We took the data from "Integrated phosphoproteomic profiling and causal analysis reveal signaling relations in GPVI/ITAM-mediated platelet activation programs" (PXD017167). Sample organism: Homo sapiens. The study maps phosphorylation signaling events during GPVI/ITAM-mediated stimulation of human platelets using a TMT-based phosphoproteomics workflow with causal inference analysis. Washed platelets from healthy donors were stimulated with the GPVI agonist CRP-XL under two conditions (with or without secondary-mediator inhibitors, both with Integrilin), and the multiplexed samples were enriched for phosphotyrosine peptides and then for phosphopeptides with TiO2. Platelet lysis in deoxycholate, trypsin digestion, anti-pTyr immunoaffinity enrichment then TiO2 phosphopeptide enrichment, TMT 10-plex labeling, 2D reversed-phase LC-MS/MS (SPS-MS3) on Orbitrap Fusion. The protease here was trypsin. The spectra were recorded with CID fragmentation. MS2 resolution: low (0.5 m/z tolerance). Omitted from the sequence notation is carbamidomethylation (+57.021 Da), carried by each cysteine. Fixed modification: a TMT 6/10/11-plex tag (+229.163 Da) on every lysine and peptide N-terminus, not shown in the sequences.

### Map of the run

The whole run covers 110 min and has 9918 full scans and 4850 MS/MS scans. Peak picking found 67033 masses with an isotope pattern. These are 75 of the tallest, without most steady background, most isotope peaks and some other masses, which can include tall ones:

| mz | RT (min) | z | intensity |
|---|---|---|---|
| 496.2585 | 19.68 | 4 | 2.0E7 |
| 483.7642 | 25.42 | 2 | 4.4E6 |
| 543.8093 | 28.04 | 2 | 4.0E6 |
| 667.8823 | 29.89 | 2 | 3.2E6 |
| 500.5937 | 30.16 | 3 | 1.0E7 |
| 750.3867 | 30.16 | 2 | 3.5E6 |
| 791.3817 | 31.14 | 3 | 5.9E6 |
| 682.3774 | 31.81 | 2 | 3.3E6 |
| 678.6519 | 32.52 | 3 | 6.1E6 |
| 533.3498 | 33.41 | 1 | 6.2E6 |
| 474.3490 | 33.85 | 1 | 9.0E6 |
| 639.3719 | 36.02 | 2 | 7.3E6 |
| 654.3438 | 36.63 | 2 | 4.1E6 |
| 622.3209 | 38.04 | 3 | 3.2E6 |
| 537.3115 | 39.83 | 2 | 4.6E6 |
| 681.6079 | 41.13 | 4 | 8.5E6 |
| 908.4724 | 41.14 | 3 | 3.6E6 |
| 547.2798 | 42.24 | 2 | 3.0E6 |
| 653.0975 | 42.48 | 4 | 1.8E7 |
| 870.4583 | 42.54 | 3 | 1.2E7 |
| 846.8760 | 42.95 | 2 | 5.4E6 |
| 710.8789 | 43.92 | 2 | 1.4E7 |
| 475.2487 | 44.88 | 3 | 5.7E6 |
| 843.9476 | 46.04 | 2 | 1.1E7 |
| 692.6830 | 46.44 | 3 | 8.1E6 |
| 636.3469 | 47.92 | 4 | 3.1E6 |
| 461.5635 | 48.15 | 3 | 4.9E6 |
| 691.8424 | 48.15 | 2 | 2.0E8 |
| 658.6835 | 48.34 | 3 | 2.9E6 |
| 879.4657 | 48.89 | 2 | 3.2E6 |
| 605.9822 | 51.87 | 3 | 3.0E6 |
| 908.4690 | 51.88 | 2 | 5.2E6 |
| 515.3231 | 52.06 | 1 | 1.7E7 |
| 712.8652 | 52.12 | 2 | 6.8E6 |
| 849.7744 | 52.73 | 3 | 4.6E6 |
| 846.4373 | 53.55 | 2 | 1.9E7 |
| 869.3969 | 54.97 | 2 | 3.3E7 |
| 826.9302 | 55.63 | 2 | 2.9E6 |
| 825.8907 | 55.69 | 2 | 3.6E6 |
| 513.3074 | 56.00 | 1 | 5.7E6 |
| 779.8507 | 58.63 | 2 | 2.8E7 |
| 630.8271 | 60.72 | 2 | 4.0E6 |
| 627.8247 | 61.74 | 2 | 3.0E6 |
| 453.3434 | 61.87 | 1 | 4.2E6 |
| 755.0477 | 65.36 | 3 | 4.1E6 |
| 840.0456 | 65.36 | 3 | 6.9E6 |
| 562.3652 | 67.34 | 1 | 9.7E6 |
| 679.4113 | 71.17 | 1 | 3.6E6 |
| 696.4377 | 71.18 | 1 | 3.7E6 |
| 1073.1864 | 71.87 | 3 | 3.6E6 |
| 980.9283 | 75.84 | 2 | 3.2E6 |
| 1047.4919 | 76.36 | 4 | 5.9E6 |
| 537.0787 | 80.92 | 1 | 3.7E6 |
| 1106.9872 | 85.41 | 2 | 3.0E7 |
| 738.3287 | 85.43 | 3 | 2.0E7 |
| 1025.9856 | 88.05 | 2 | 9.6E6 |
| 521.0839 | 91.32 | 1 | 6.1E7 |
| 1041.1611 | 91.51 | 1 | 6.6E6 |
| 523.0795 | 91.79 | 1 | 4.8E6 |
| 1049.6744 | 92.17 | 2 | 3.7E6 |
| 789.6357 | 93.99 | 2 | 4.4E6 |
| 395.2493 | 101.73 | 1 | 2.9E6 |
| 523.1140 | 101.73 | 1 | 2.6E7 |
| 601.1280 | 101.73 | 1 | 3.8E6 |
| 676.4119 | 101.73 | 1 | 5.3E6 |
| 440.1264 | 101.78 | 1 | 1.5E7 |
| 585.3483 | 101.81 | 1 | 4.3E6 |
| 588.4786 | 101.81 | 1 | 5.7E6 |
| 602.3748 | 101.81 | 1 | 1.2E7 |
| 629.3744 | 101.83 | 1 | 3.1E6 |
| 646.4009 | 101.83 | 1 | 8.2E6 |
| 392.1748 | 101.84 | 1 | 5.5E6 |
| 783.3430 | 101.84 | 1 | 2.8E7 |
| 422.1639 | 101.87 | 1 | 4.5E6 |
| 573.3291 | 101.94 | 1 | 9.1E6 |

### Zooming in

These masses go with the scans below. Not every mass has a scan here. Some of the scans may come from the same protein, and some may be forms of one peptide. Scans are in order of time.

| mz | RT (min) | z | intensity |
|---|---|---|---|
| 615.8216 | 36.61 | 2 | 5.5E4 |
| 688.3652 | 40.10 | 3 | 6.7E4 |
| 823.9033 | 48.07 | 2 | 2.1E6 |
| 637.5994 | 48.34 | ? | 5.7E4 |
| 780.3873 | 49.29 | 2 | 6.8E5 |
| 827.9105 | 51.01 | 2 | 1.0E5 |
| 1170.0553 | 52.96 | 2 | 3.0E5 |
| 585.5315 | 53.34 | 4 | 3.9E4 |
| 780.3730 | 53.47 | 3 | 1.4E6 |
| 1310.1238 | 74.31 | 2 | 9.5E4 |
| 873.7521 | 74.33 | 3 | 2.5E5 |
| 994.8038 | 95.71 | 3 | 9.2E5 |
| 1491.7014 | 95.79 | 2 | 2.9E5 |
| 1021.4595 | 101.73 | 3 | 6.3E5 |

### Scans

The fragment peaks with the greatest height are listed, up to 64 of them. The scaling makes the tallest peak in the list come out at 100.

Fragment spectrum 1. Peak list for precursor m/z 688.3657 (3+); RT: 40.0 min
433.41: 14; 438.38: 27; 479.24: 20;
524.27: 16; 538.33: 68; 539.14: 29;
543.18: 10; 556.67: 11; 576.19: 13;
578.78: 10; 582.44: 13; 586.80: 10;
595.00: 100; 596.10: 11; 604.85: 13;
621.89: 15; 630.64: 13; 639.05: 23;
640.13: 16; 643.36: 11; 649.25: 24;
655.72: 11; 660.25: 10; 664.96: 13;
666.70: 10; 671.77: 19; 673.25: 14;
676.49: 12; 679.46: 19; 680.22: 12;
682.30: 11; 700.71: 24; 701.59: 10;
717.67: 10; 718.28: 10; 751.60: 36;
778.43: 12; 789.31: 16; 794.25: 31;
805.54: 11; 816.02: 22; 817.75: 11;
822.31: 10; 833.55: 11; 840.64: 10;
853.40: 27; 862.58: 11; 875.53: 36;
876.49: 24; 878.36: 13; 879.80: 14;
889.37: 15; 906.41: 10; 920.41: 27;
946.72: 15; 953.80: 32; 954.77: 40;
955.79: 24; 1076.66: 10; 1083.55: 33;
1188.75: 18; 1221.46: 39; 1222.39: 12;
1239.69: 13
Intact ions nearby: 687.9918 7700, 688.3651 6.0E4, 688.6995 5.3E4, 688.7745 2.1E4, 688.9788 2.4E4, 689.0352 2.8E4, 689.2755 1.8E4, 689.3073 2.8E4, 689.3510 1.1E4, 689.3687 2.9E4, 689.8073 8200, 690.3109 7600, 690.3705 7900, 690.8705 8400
Ions assigned:
433.41 y2 +GK
778.43 y5 +SEE
875.53 y6 +P
438.38 y6^2+
664.96 y10^2+
538.33 b7^2+
1188.75 b8 +L
595.00 b8^2+
643.36 b9^2+ +P
751.60 b11^2+ +SE
816.02 b12^2+ +E
876.49 y6 isotope
Best match: ERYGPNELPSEEGK
Confidence: very high, 99%
Source protein: Sarcoplasmic/endoplasmic reticulum calcium ATPase 3 (ATP2A3, Q93084)

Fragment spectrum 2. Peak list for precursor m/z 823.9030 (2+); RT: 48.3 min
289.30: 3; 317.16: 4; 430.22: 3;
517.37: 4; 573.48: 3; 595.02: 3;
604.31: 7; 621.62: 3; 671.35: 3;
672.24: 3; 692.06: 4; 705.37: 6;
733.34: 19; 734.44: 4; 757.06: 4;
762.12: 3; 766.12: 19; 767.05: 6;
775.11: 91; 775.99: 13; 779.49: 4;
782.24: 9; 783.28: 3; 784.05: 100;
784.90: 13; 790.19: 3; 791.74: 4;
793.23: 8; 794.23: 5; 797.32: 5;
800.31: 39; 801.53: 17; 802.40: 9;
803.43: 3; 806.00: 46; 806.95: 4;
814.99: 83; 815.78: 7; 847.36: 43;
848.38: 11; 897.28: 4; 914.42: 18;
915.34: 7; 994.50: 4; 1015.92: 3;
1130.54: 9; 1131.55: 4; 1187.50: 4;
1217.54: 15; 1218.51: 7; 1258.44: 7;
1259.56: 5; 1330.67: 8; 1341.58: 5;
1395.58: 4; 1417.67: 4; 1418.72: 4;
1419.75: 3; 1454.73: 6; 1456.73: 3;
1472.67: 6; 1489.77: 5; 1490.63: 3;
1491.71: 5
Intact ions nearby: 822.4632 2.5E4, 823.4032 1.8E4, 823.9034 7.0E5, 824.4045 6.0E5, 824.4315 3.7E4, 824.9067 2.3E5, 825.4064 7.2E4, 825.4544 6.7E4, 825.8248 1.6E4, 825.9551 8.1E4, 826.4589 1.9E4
Ions assigned:
800.31 y6
914.42 y7 +N
1130.54 y9 +SE
1217.54 y10 +S
1330.67 y11 +L
317.16 b1 +S
430.22 b2 +L
517.37 b3 +S
604.31 b4 +S
733.34 b5 +E
847.36 b6 +N
1187.50 b8 +PY(ph)
1258.44 b9 +A
1472.67 b11 +TI
782.24 y6-18
897.28 y7-17
1341.58 b10-18
1454.73 b11-18
289.30 a1
705.37 a5
814.99 prec-18^2+
734.44 b5 isotope
848.38 b6 isotope
915.34 y7 isotope
1131.55 y9 isotope
1218.51 y10 isotope
1259.56 b9 isotope
Best match: SLSSENPY(ph)ATIR
Confidence: very high, 99%
Source protein: Platelet endothelial aggregation receptor 1 (PEAR1, Q5VY43)

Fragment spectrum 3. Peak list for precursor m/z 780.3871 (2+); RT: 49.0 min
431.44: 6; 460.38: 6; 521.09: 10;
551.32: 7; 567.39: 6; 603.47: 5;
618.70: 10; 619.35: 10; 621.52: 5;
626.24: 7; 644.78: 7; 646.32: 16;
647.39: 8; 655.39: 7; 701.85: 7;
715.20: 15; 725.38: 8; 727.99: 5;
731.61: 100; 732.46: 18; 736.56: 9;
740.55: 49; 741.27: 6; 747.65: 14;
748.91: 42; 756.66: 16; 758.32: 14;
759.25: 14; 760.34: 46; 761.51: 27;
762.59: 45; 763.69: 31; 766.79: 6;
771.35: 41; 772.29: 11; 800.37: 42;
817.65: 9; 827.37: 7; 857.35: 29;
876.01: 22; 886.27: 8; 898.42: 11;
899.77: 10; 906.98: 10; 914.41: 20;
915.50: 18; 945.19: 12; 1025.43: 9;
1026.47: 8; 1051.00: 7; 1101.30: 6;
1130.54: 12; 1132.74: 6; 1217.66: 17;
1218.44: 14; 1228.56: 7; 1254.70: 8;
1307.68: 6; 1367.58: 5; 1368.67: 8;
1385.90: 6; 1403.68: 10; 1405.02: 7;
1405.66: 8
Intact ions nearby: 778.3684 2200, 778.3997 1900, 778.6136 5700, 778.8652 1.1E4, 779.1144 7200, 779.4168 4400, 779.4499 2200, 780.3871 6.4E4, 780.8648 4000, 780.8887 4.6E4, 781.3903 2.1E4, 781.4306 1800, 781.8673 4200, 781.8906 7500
Ions assigned: nothing assigned
Best match: unidentified

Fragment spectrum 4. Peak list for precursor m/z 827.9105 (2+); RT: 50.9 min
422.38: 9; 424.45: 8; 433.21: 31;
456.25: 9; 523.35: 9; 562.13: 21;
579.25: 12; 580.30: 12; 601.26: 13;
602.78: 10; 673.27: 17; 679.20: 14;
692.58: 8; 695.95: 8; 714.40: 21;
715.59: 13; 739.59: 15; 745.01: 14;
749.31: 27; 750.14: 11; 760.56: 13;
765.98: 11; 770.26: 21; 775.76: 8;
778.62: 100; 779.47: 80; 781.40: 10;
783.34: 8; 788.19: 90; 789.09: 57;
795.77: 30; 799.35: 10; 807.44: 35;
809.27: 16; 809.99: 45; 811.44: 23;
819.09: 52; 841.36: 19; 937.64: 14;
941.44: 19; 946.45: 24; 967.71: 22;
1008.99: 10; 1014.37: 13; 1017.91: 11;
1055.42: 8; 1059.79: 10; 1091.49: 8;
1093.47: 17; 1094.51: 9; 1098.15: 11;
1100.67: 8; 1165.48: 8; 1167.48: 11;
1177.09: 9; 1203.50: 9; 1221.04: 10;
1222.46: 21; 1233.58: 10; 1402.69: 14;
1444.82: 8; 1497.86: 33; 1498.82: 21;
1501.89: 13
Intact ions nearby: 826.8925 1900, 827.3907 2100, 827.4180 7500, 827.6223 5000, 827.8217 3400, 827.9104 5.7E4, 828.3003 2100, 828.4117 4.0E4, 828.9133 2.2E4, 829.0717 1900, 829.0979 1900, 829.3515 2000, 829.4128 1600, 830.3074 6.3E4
Ions assigned:
422.38 y3 +SCR
523.35 y4 +T
679.20 y5 +R
1233.58 b12
749.31 y6-17
433.21 a3
819.09 prec-18^2+
750.14 y6-17 isotope
Best match: GSSGLGGGSSRTSCR
Confidence: moderate, 70%
Close rivals: none of these (very low, 30%)
Source protein: Keratin, type I cytoskeletal 17 (KRT17, Q04695) (or a close relative), a common contaminant, if the peptide is right

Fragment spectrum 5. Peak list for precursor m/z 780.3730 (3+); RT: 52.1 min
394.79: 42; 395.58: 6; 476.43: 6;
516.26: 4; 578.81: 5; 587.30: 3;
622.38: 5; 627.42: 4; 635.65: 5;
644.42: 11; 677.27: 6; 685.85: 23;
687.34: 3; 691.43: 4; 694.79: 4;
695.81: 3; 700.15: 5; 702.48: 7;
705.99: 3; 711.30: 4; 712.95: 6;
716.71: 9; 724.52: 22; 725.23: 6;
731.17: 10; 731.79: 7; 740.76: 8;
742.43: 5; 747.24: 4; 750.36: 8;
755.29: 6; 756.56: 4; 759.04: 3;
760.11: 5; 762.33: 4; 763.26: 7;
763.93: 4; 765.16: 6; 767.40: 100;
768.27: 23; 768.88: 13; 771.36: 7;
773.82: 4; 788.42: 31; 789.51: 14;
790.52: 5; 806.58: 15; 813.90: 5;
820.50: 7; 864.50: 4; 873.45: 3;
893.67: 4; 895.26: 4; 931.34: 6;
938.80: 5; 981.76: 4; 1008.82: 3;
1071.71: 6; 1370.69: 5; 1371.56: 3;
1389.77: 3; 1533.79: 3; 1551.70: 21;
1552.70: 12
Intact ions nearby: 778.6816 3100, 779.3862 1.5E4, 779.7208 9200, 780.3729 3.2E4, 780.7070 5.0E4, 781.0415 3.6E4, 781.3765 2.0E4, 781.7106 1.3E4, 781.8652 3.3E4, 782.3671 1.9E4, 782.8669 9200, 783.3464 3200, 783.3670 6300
Ions assigned:
691.43 y4
788.42 y5 +P
394.79 y5^2+
476.43 y6^2+ +Y
644.42 b9^2+
694.79 b10^2+ +T
1551.70 b11 +Y
873.45 b13^2+ +PP
742.43 b5-18
685.85 b10-18^2+
767.40 b11-18^2+
516.26 a3
789.51 y5 isotope
1552.70 b11 isotope
Best match: GQESEY(ph)GNITYPPAM(ox)K
Confidence: high, 85%
Close rivals: none of these (very low, 15%)
Source protein: Tyrosine-protein phosphatase non-receptor type 6 (PTPN6, P29350)

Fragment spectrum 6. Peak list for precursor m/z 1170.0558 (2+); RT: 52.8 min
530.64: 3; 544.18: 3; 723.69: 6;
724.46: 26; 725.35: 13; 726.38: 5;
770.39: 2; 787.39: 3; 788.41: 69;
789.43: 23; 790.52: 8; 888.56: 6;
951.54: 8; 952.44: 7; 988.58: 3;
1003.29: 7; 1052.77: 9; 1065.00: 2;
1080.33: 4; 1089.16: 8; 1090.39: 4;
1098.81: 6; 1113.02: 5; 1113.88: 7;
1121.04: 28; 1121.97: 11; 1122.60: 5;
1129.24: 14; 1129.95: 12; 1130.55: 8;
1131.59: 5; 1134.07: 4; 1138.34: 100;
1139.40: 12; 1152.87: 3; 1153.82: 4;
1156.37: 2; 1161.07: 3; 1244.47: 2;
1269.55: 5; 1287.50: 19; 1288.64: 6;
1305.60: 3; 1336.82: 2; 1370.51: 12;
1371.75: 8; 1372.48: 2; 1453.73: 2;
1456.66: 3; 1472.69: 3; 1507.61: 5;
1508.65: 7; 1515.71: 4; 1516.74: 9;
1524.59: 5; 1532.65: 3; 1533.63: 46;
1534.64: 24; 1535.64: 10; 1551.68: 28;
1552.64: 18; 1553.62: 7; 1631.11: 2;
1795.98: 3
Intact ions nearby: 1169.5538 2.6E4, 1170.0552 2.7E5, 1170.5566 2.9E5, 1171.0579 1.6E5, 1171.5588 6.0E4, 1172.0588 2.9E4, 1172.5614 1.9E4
Ions assigned:
788.41 y5
951.54 y6 +Y
1052.77 y7 +T
1336.82 y10 +GNI
1795.98 y13 +SEY(ph)
544.18 b3 +GQE
1003.29 b6 +SEY(ph)
1287.50 b9 +GNI
1551.68 b11 +TY
770.39 y5-18
1156.37 b8-18
1269.55 b9-18
1370.51 b10-18
1533.63 b11-18
1161.07 prec-18^2+
789.43 y5 isotope
1288.64 b9 isotope
1552.64 b11 isotope
Best match: GQESEY(ph)GNITYPPAM(ox)K
Confidence: high, 85%
Close rivals: GQES(ph)EYGNITYPPAM(ox)K (very low, 5%)
Source protein: Tyrosine-protein phosphatase non-receptor type 6 (PTPN6, P29350)

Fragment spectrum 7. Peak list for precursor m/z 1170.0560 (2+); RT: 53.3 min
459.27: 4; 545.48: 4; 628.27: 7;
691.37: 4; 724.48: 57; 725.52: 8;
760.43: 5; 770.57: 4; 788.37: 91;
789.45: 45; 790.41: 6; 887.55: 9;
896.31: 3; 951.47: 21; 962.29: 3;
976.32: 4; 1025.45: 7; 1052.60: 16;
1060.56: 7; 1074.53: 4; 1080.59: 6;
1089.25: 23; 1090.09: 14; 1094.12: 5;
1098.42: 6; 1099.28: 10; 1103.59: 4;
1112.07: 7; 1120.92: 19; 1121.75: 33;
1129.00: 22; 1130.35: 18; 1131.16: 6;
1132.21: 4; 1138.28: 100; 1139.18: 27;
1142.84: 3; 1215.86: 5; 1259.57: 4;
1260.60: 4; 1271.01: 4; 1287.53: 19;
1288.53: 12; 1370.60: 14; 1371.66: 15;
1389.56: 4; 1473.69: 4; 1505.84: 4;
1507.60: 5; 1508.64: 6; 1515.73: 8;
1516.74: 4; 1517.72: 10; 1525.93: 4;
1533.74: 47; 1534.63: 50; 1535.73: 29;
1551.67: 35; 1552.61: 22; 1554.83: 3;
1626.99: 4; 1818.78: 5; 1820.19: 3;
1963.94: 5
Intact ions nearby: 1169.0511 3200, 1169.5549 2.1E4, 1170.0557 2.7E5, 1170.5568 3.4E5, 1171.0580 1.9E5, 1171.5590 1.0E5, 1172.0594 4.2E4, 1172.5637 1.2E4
The same neutral mass as scan 5, in a different charge state. The peaks in common include that scan's b11, y4 and y5.
Ions assigned:
691.37 y4
788.37 y5 +P
951.47 y6 +Y
1052.60 y7 +T
760.43 b5
1060.56 b7 +Y(ph)G
1287.53 b9 +NI
1551.67 b11 +TY
1963.94 b15
770.57 y5-18
1370.60 b10-18
1371.66 b10-17
1534.63 b11-17
1259.57 a9
789.45 y5 isotope
1288.53 b9 isotope
1535.73 b11-17 isotope
1552.61 b11 isotope
Best match: GQESEY(ph)GNITYPPAM(ox)K
Confidence: high, 90%
Source protein: Tyrosine-protein phosphatase non-receptor type 6 (PTPN6, P29350)

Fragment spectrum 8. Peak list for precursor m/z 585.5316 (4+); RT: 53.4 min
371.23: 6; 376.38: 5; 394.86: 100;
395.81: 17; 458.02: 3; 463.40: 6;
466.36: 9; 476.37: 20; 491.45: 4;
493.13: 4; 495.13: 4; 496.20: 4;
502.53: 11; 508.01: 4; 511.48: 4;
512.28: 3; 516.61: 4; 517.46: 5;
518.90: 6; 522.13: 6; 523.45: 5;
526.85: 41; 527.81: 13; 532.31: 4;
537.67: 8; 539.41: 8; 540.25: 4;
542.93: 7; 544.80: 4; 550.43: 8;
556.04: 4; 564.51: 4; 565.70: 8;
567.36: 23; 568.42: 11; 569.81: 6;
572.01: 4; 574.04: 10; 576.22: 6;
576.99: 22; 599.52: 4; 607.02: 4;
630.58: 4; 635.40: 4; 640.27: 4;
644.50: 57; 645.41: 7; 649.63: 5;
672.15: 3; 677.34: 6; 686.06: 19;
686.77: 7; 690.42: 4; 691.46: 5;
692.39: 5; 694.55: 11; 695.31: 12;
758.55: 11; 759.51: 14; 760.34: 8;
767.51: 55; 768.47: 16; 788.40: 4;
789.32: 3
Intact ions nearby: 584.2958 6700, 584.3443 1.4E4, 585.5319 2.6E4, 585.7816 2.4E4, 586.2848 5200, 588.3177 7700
The same neutral mass as scan 5, at another charge. Shared peaks include scan 5's b9^2+, y4, y5, y5^2+ and y6^2+.
Ions assigned:
376.38 y1 +K
523.45 y2 +M(ox)
691.46 y4 +PA
788.40 y5 +P
394.86 y5^2+
476.37 y6^2+ +Y
526.85 y7^2+ +T
644.50 b9^2+
686.06 b10-18^2+
767.51 b11-18^2+
Best match: GQESEY(ph)GNITYPPAM(ox)K
Confidence: very high, 98%
Source protein: Tyrosine-protein phosphatase non-receptor type 6 (PTPN6, P29350)

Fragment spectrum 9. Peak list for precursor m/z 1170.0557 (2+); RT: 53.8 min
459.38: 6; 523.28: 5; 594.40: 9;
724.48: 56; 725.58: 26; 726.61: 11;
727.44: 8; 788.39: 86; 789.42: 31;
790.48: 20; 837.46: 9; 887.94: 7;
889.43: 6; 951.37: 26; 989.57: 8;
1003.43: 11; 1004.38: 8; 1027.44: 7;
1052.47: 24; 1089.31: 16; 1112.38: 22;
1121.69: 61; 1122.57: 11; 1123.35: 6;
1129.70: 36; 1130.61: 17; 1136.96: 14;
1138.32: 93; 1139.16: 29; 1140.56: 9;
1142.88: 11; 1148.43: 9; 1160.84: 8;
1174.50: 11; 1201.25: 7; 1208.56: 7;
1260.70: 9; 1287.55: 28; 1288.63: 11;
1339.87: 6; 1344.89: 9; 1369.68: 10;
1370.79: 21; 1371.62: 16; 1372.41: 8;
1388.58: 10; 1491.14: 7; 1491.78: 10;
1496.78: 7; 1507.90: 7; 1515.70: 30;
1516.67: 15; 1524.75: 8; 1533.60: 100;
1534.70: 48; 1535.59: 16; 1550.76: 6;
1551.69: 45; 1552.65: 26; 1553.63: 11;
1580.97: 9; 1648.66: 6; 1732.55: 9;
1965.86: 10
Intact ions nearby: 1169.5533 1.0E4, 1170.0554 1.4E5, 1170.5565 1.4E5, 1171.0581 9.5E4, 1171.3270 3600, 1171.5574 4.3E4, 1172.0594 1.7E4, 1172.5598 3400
Same precursor as scan 6. The peaks in common include that scan's b6, b9, b11, y5, y6 and y7.
Ions assigned:
523.28 y2 +M(ox)K
594.40 y3 +A
788.39 y5 +PP
951.37 y6 +Y
1052.47 y7 +T
1027.44 y15^2+
1003.43 b6
1174.50 b8 +GN
1287.55 b9 +I
1388.58 b10 +T
1551.69 b11 +Y
1648.66 b12 +P
889.43 y13-18^2+
1533.60 b11-18
1160.84 prec-18^2+
789.42 y5 isotope
1004.38 b6 isotope
1288.63 b9 isotope
1534.70 b11-18 isotope
1552.65 b11 isotope
Best match: GQESEY(ph)GNITYPPAM(ox)K
Confidence: high, 95%
Close rivals: GQES(ph)EYGNITYPPAM(ox)K (very low, 5%)
Source protein: Tyrosine-protein phosphatase non-receptor type 6 (PTPN6, P29350)

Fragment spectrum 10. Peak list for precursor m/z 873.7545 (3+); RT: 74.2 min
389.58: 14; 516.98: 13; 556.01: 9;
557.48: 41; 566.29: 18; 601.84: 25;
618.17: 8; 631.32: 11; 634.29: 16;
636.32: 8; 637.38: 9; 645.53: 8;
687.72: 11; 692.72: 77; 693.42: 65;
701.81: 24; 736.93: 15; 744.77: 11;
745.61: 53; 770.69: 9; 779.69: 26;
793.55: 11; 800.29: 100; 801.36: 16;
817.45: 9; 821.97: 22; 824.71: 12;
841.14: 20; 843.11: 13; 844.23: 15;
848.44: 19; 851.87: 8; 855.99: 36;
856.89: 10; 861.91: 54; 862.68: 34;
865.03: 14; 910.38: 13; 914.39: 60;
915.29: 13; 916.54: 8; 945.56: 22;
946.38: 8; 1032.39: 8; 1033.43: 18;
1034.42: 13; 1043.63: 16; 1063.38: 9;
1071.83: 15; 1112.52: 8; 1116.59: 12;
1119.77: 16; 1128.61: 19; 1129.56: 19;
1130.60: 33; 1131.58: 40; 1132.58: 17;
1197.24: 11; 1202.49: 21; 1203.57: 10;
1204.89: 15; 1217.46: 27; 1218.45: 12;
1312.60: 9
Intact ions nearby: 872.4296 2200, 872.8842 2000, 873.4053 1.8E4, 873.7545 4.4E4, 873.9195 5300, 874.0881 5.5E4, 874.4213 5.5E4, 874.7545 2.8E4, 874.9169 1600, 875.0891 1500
Relative to scan 2, this peptide measures about 972.45 Da heavier. The peaks in common include that scan's y6, y7, y9 and y10.
Ions assigned:
800.29 y6
914.39 y7 +N
1043.63 y8 +E
1130.60 y9 +S
1217.46 y10 +S
744.77 y13^2+ +ASL
817.45 b5
945.56 b7 +GA
1032.39 b8 +S
1131.58 b9 +V
1202.49 b10 +A
645.53 b11^2+ +S
701.81 b12^2+ +L
745.61 b13^2+ +S
910.38 b16^2+ +SEN
1112.52 y9-18
692.72 b12-18^2+
801.36 y6 isotope
915.29 y7 isotope
946.38 b7 isotope
1132.58 b9 isotope
1203.57 b10 isotope
1218.45 y10 isotope
Best match: SEEELGASVASLSSENPY(ph)ATIR
Confidence: very high, 98%
Source protein: Platelet endothelial aggregation receptor 1 (PEAR1, Q5VY43)

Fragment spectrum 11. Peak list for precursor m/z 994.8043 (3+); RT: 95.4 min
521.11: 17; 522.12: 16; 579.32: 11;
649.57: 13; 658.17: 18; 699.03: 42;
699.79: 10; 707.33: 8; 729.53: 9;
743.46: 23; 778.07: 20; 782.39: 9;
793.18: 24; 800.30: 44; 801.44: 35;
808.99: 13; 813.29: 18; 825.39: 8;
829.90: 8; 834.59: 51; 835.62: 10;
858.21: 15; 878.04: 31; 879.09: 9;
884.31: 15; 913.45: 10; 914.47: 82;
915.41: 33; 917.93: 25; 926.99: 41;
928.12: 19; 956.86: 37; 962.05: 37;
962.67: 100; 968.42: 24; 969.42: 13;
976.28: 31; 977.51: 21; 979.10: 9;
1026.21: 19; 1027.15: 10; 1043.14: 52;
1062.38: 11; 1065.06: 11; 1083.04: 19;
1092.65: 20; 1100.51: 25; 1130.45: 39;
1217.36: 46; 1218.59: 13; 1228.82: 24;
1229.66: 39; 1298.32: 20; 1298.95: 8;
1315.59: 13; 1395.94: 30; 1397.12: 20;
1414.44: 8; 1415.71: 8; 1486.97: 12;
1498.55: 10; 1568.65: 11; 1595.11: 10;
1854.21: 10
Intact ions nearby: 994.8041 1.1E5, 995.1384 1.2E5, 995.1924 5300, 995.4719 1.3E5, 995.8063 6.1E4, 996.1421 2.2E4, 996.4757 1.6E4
Relative to scan 10, this peptide measures about 363.15 Da heavier. Recurring here: that scan's y6, y7, y9 and y10. Shifted by that mass, divided by the ion's charge: scan 10's b13^2+ to 926.99 (b16^2+ here).
Ions assigned:
800.30 y6
914.47 y7 +N
1130.45 y9 +SE
1217.36 y10 +S
1568.65 y13 +AS(ph)L
913.45 y16^2+ +ASV
729.53 b5
1100.51 b8 +EEL
1315.59 b11 +GAS
1414.44 b12 +V
743.46 b13^2+ +A
926.99 b16^2+ +S(ph)LS
782.39 y6-18
825.39 y14-18^2+
699.03 b12-18^2+
778.07 b14-98^2+
917.93 b16-18^2+
1083.04 b19-18^2+
1298.95 b23-98^2+
834.59 y14^2+ or b15-98^2+
878.04 y15^2+ or b16-98^2+
1026.21 b18-18^2+ or y8-17
1043.14 b19-98^2+ or y8
962.05 prec-98^3+
915.41 y7 isotope
Best match: GLISEEELGASVAS(ph)LSSENPY(ph)ATIR
Confidence: high, 90%
Close rivals: GLISEEELGAS(ph)VASLSSENPY(ph)ATIR (very low, 5%)
Source protein: Platelet endothelial aggregation receptor 1 (PEAR1, Q5VY43)

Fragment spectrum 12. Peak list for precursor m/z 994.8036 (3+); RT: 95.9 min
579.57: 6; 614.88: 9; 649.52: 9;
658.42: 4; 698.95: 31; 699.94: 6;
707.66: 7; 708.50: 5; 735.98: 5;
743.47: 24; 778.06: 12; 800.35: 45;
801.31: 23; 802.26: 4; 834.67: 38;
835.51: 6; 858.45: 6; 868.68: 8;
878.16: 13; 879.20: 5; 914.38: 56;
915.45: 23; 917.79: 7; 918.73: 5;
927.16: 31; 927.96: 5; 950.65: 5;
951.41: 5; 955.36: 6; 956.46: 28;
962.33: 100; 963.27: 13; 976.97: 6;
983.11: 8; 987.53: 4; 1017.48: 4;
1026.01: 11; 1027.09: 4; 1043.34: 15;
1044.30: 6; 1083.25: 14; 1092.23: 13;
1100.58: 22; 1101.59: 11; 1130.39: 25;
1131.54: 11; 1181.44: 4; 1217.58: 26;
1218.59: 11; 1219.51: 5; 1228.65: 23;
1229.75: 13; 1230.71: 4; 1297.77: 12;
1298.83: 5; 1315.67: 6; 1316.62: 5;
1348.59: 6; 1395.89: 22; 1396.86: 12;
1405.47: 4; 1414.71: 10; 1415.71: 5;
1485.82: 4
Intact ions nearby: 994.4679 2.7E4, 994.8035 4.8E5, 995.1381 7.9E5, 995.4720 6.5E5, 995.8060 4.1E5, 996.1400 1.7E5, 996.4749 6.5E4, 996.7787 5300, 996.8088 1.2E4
Same precursor as scan 11. Shared peaks include scan 11's b11, b12, b13^2+, b16^2+, y6, y7, y9 and y10.
Ions assigned:
800.35 y6
914.38 y7 +N
1043.34 y8 +E
1130.39 y9 +S
1217.58 y10 +S
858.45 b6
987.53 b7 +E
1100.58 b8 +L
1228.65 b10 +GA
1315.67 b11 +S
1414.71 b12 +V
1485.82 b13 +A
743.47 b13^2+
927.16 b16^2+ +S(ph)LS
1092.23 b19^2+ +SEN
1297.77 b22^2+ +PY(ph)A
735.98 y13-98^2+
698.95 b12-18^2+
778.06 b14-98^2+
1026.01 b18-18^2+
1083.25 b19-18^2+
1395.89 b24-18^2+
834.67 y14^2+ or b15-98^2+
878.16 b16-98^2+ or y15^2+
962.33 prec-98^3+
801.31 y6 isotope
915.45 y7 isotope
1044.30 y8 isotope
1101.59 b8 isotope
1131.54 y9 isotope
1218.59 y10 isotope
1229.75 b10 isotope
1316.62 b11 isotope
1415.71 b12 isotope
Best match: GLISEEELGASVAS(ph)LSSENPY(ph)ATIR
Confidence: high, 95%
Source protein: Platelet endothelial aggregation receptor 1 (PEAR1, Q5VY43)

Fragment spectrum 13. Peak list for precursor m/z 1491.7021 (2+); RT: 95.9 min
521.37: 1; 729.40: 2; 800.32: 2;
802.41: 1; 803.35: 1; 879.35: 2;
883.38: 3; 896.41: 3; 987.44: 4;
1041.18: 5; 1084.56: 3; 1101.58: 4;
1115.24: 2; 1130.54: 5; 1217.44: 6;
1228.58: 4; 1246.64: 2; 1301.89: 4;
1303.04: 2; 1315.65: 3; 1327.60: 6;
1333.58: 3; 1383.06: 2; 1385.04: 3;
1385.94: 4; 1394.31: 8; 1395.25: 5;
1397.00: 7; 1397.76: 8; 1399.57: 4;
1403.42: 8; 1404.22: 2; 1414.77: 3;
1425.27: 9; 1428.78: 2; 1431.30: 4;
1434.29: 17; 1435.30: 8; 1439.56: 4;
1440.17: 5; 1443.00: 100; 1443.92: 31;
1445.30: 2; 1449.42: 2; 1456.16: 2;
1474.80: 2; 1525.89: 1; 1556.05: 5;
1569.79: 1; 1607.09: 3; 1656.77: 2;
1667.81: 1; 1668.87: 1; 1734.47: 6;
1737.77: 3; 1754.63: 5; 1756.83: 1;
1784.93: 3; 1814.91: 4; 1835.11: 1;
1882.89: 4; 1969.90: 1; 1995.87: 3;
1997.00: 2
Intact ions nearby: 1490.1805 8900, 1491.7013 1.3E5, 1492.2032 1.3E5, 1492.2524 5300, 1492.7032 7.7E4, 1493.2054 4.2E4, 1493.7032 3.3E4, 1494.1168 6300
The same neutral mass as scan 12, in a different charge state and at about the same time. The peaks in common include that scan's b7, b10, b11, b12, y6, y9 and y10.
Ions assigned:
800.32 y6
1130.54 y9 +SEN
1217.44 y10 +S
1754.63 y15
1882.89 y17 +GA
1995.87 y18 +L
729.40 b5
987.44 b7 +EE
1228.58 b10 +LGA
1315.65 b11 +S
1414.77 b12 +V
896.41 y7-18
1399.57 y12-98
1569.79 y14-98
1656.77 y15-98
1784.93 y17-98
1397.76 b12-17
1667.81 b15-98
1443.00 prec-98^2+
1668.87 b15-98 isotope
1997.00 y18 isotope
Best match: GLISEEELGASVAS(ph)LSSENPY(ph)ATIR
Confidence: moderate, 75%
Close rivals: GLISEEELGASVASLS(ph)SENPY(ph)ATIR (very low, 5%); GLISEEELGASVAS(ph)LSSENPYAT(ph)IR (very low, 5%); none of these (very low, 15%)
Source protein: Platelet endothelial aggregation receptor 1 (PEAR1, Q5VY43)

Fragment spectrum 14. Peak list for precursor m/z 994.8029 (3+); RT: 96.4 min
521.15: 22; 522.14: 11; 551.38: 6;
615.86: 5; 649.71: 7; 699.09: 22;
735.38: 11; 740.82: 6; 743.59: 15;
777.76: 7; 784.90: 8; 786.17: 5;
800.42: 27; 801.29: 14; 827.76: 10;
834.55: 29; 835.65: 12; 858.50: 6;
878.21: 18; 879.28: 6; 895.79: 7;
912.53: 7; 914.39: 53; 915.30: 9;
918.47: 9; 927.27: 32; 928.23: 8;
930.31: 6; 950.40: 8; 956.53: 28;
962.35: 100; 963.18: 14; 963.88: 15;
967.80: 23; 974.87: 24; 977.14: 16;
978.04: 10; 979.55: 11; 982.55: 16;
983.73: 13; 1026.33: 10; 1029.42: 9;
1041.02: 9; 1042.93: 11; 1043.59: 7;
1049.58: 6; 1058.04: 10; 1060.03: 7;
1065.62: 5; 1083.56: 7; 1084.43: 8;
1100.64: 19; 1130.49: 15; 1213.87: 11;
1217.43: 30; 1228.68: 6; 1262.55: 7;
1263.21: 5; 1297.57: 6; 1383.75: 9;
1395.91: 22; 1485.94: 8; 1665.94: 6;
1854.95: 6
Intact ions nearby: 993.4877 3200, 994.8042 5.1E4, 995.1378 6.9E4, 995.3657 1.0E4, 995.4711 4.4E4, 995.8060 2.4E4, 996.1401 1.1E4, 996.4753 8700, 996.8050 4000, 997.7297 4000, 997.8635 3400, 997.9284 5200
Ions assigned:
800.42 y6
914.39 y7 +N
1130.49 y9 +SE
1217.43 y10 +S
784.90 y13^2+ +AS(ph)L
858.50 b6
1100.64 b8 +EL
1228.68 b10 +GA
1485.94 b13 +SVA
743.59 b13^2+
927.27 b16^2+ +S(ph)LS
1262.55 b21^2+
699.09 b12-18^2+
1042.93 b19-98^2+
1395.91 b24-18^2+
834.55 y14^2+ or b15-98^2+
878.21 b16-98^2+ or y15^2+
962.35 prec-98^3+
801.29 y6 isotope
915.30 y7 isotope
Best match: GLISEEELGASVAS(ph)LSSENPY(ph)ATIR
Confidence: low, 45%
Close rivals: GLISEEELGAS(ph)VASLSSENPY(ph)ATIR (low, 40%); none of these (very low, 15%)
Source protein: Platelet endothelial aggregation receptor 1 (PEAR1, Q5VY43)

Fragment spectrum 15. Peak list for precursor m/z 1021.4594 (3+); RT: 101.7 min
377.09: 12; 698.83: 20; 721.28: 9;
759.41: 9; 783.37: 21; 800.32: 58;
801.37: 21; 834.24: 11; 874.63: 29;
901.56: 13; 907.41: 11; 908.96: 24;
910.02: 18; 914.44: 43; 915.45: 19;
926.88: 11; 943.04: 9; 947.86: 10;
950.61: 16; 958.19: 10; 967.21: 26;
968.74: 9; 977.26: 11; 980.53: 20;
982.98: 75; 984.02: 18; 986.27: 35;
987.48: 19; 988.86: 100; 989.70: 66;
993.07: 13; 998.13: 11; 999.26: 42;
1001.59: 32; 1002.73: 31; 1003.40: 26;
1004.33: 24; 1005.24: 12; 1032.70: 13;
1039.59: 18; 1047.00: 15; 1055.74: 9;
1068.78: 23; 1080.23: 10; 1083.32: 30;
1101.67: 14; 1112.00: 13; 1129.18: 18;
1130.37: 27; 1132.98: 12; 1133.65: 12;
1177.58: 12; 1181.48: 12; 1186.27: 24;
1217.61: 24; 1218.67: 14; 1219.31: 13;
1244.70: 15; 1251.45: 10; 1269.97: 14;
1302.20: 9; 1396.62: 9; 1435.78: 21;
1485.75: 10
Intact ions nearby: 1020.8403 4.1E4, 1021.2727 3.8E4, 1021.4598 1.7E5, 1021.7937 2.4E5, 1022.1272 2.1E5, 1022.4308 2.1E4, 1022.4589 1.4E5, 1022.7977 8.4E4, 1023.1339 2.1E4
Ions assigned:
800.32 y6
914.44 y7 +N
1130.37 y9 +SE
1217.61 y10 +S
834.24 y14^2+
967.21 b16^2+
1302.20 b21^2+
1396.62 b12-98
698.83 b12-98^2+
874.63 b15-98^2+
1001.59 b17-18^2+
1083.32 b19-98^2+
1435.78 b24-18^2+
783.37 b13^2+ or y6-17
988.86 prec-98^3+
801.37 y6 isotope
915.45 y7 isotope
1218.67 y10 isotope
Best match: GLISEEELGAS(ph)VAS(ph)LSSENPY(ph)ATIR
Confidence: very low, 35%
Close rivals: GLIS(ph)EEELGASVAS(ph)LSSENPY(ph)ATIR (very low, 20%); GLISEEELGASVAS(ph)LS(ph)SENPY(ph)ATIR (very low, 10%); GLISEEELGASVAS(ph)LSS(ph)ENPY(ph)ATIR (very low, 5%); none of these (very low, 30%)
Source protein: Platelet endothelial aggregation receptor 1 (PEAR1, Q5VY43), if the peptide is right

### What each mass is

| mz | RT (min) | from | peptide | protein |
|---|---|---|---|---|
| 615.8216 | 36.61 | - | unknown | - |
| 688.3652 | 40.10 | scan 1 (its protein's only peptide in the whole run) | ERYGPNELPSEEGK | ATP2A3 (rests on one peptide) |
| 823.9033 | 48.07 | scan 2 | SLSSENPY(ph)ATIR | PEAR1 |
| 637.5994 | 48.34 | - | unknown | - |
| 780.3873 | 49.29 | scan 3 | unknown | - |
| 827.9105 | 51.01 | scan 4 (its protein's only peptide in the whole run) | GSSGLGGGSSRTSCR (uncertain) | KRT17 (or a close relative), a contaminant, if the peptide is right (rests on one peptide) |
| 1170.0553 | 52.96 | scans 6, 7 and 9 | GQESEY(ph)GNITYPPAM(ox)K (site uncertain) | PTPN6 |
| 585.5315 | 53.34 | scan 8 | GQESEY(ph)GNITYPPAM(ox)K | PTPN6 |
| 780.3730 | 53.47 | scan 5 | GQESEY(ph)GNITYPPAM(ox)K | PTPN6 |
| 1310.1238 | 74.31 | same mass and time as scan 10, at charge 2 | SEEELGASVASLSSENPY(ph)ATIR | PEAR1 |
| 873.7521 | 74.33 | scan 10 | SEEELGASVASLSSENPY(ph)ATIR | PEAR1 |
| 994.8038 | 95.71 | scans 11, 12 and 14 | GLISEEELGASVAS(ph)LSSENPY(ph)ATIR | PEAR1 |
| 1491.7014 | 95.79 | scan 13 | GLISEEELGASVAS(ph)LSSENPY(ph)ATIR (site uncertain) | PEAR1 |
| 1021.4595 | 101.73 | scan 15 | GLISEEELGAS(ph)VAS(ph)LSSENPY(ph)ATIR (only a guess) | PEAR1, if the peptide is right |

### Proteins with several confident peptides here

- Scans 2, 10, 11, 12, 13 and 14: 3 peptides of Platelet endothelial aggregation receptor 1 (PEAR1, Q5VY43). These scans cover residues 905-929 of its 1037 residues. Scan 15 may belong here too.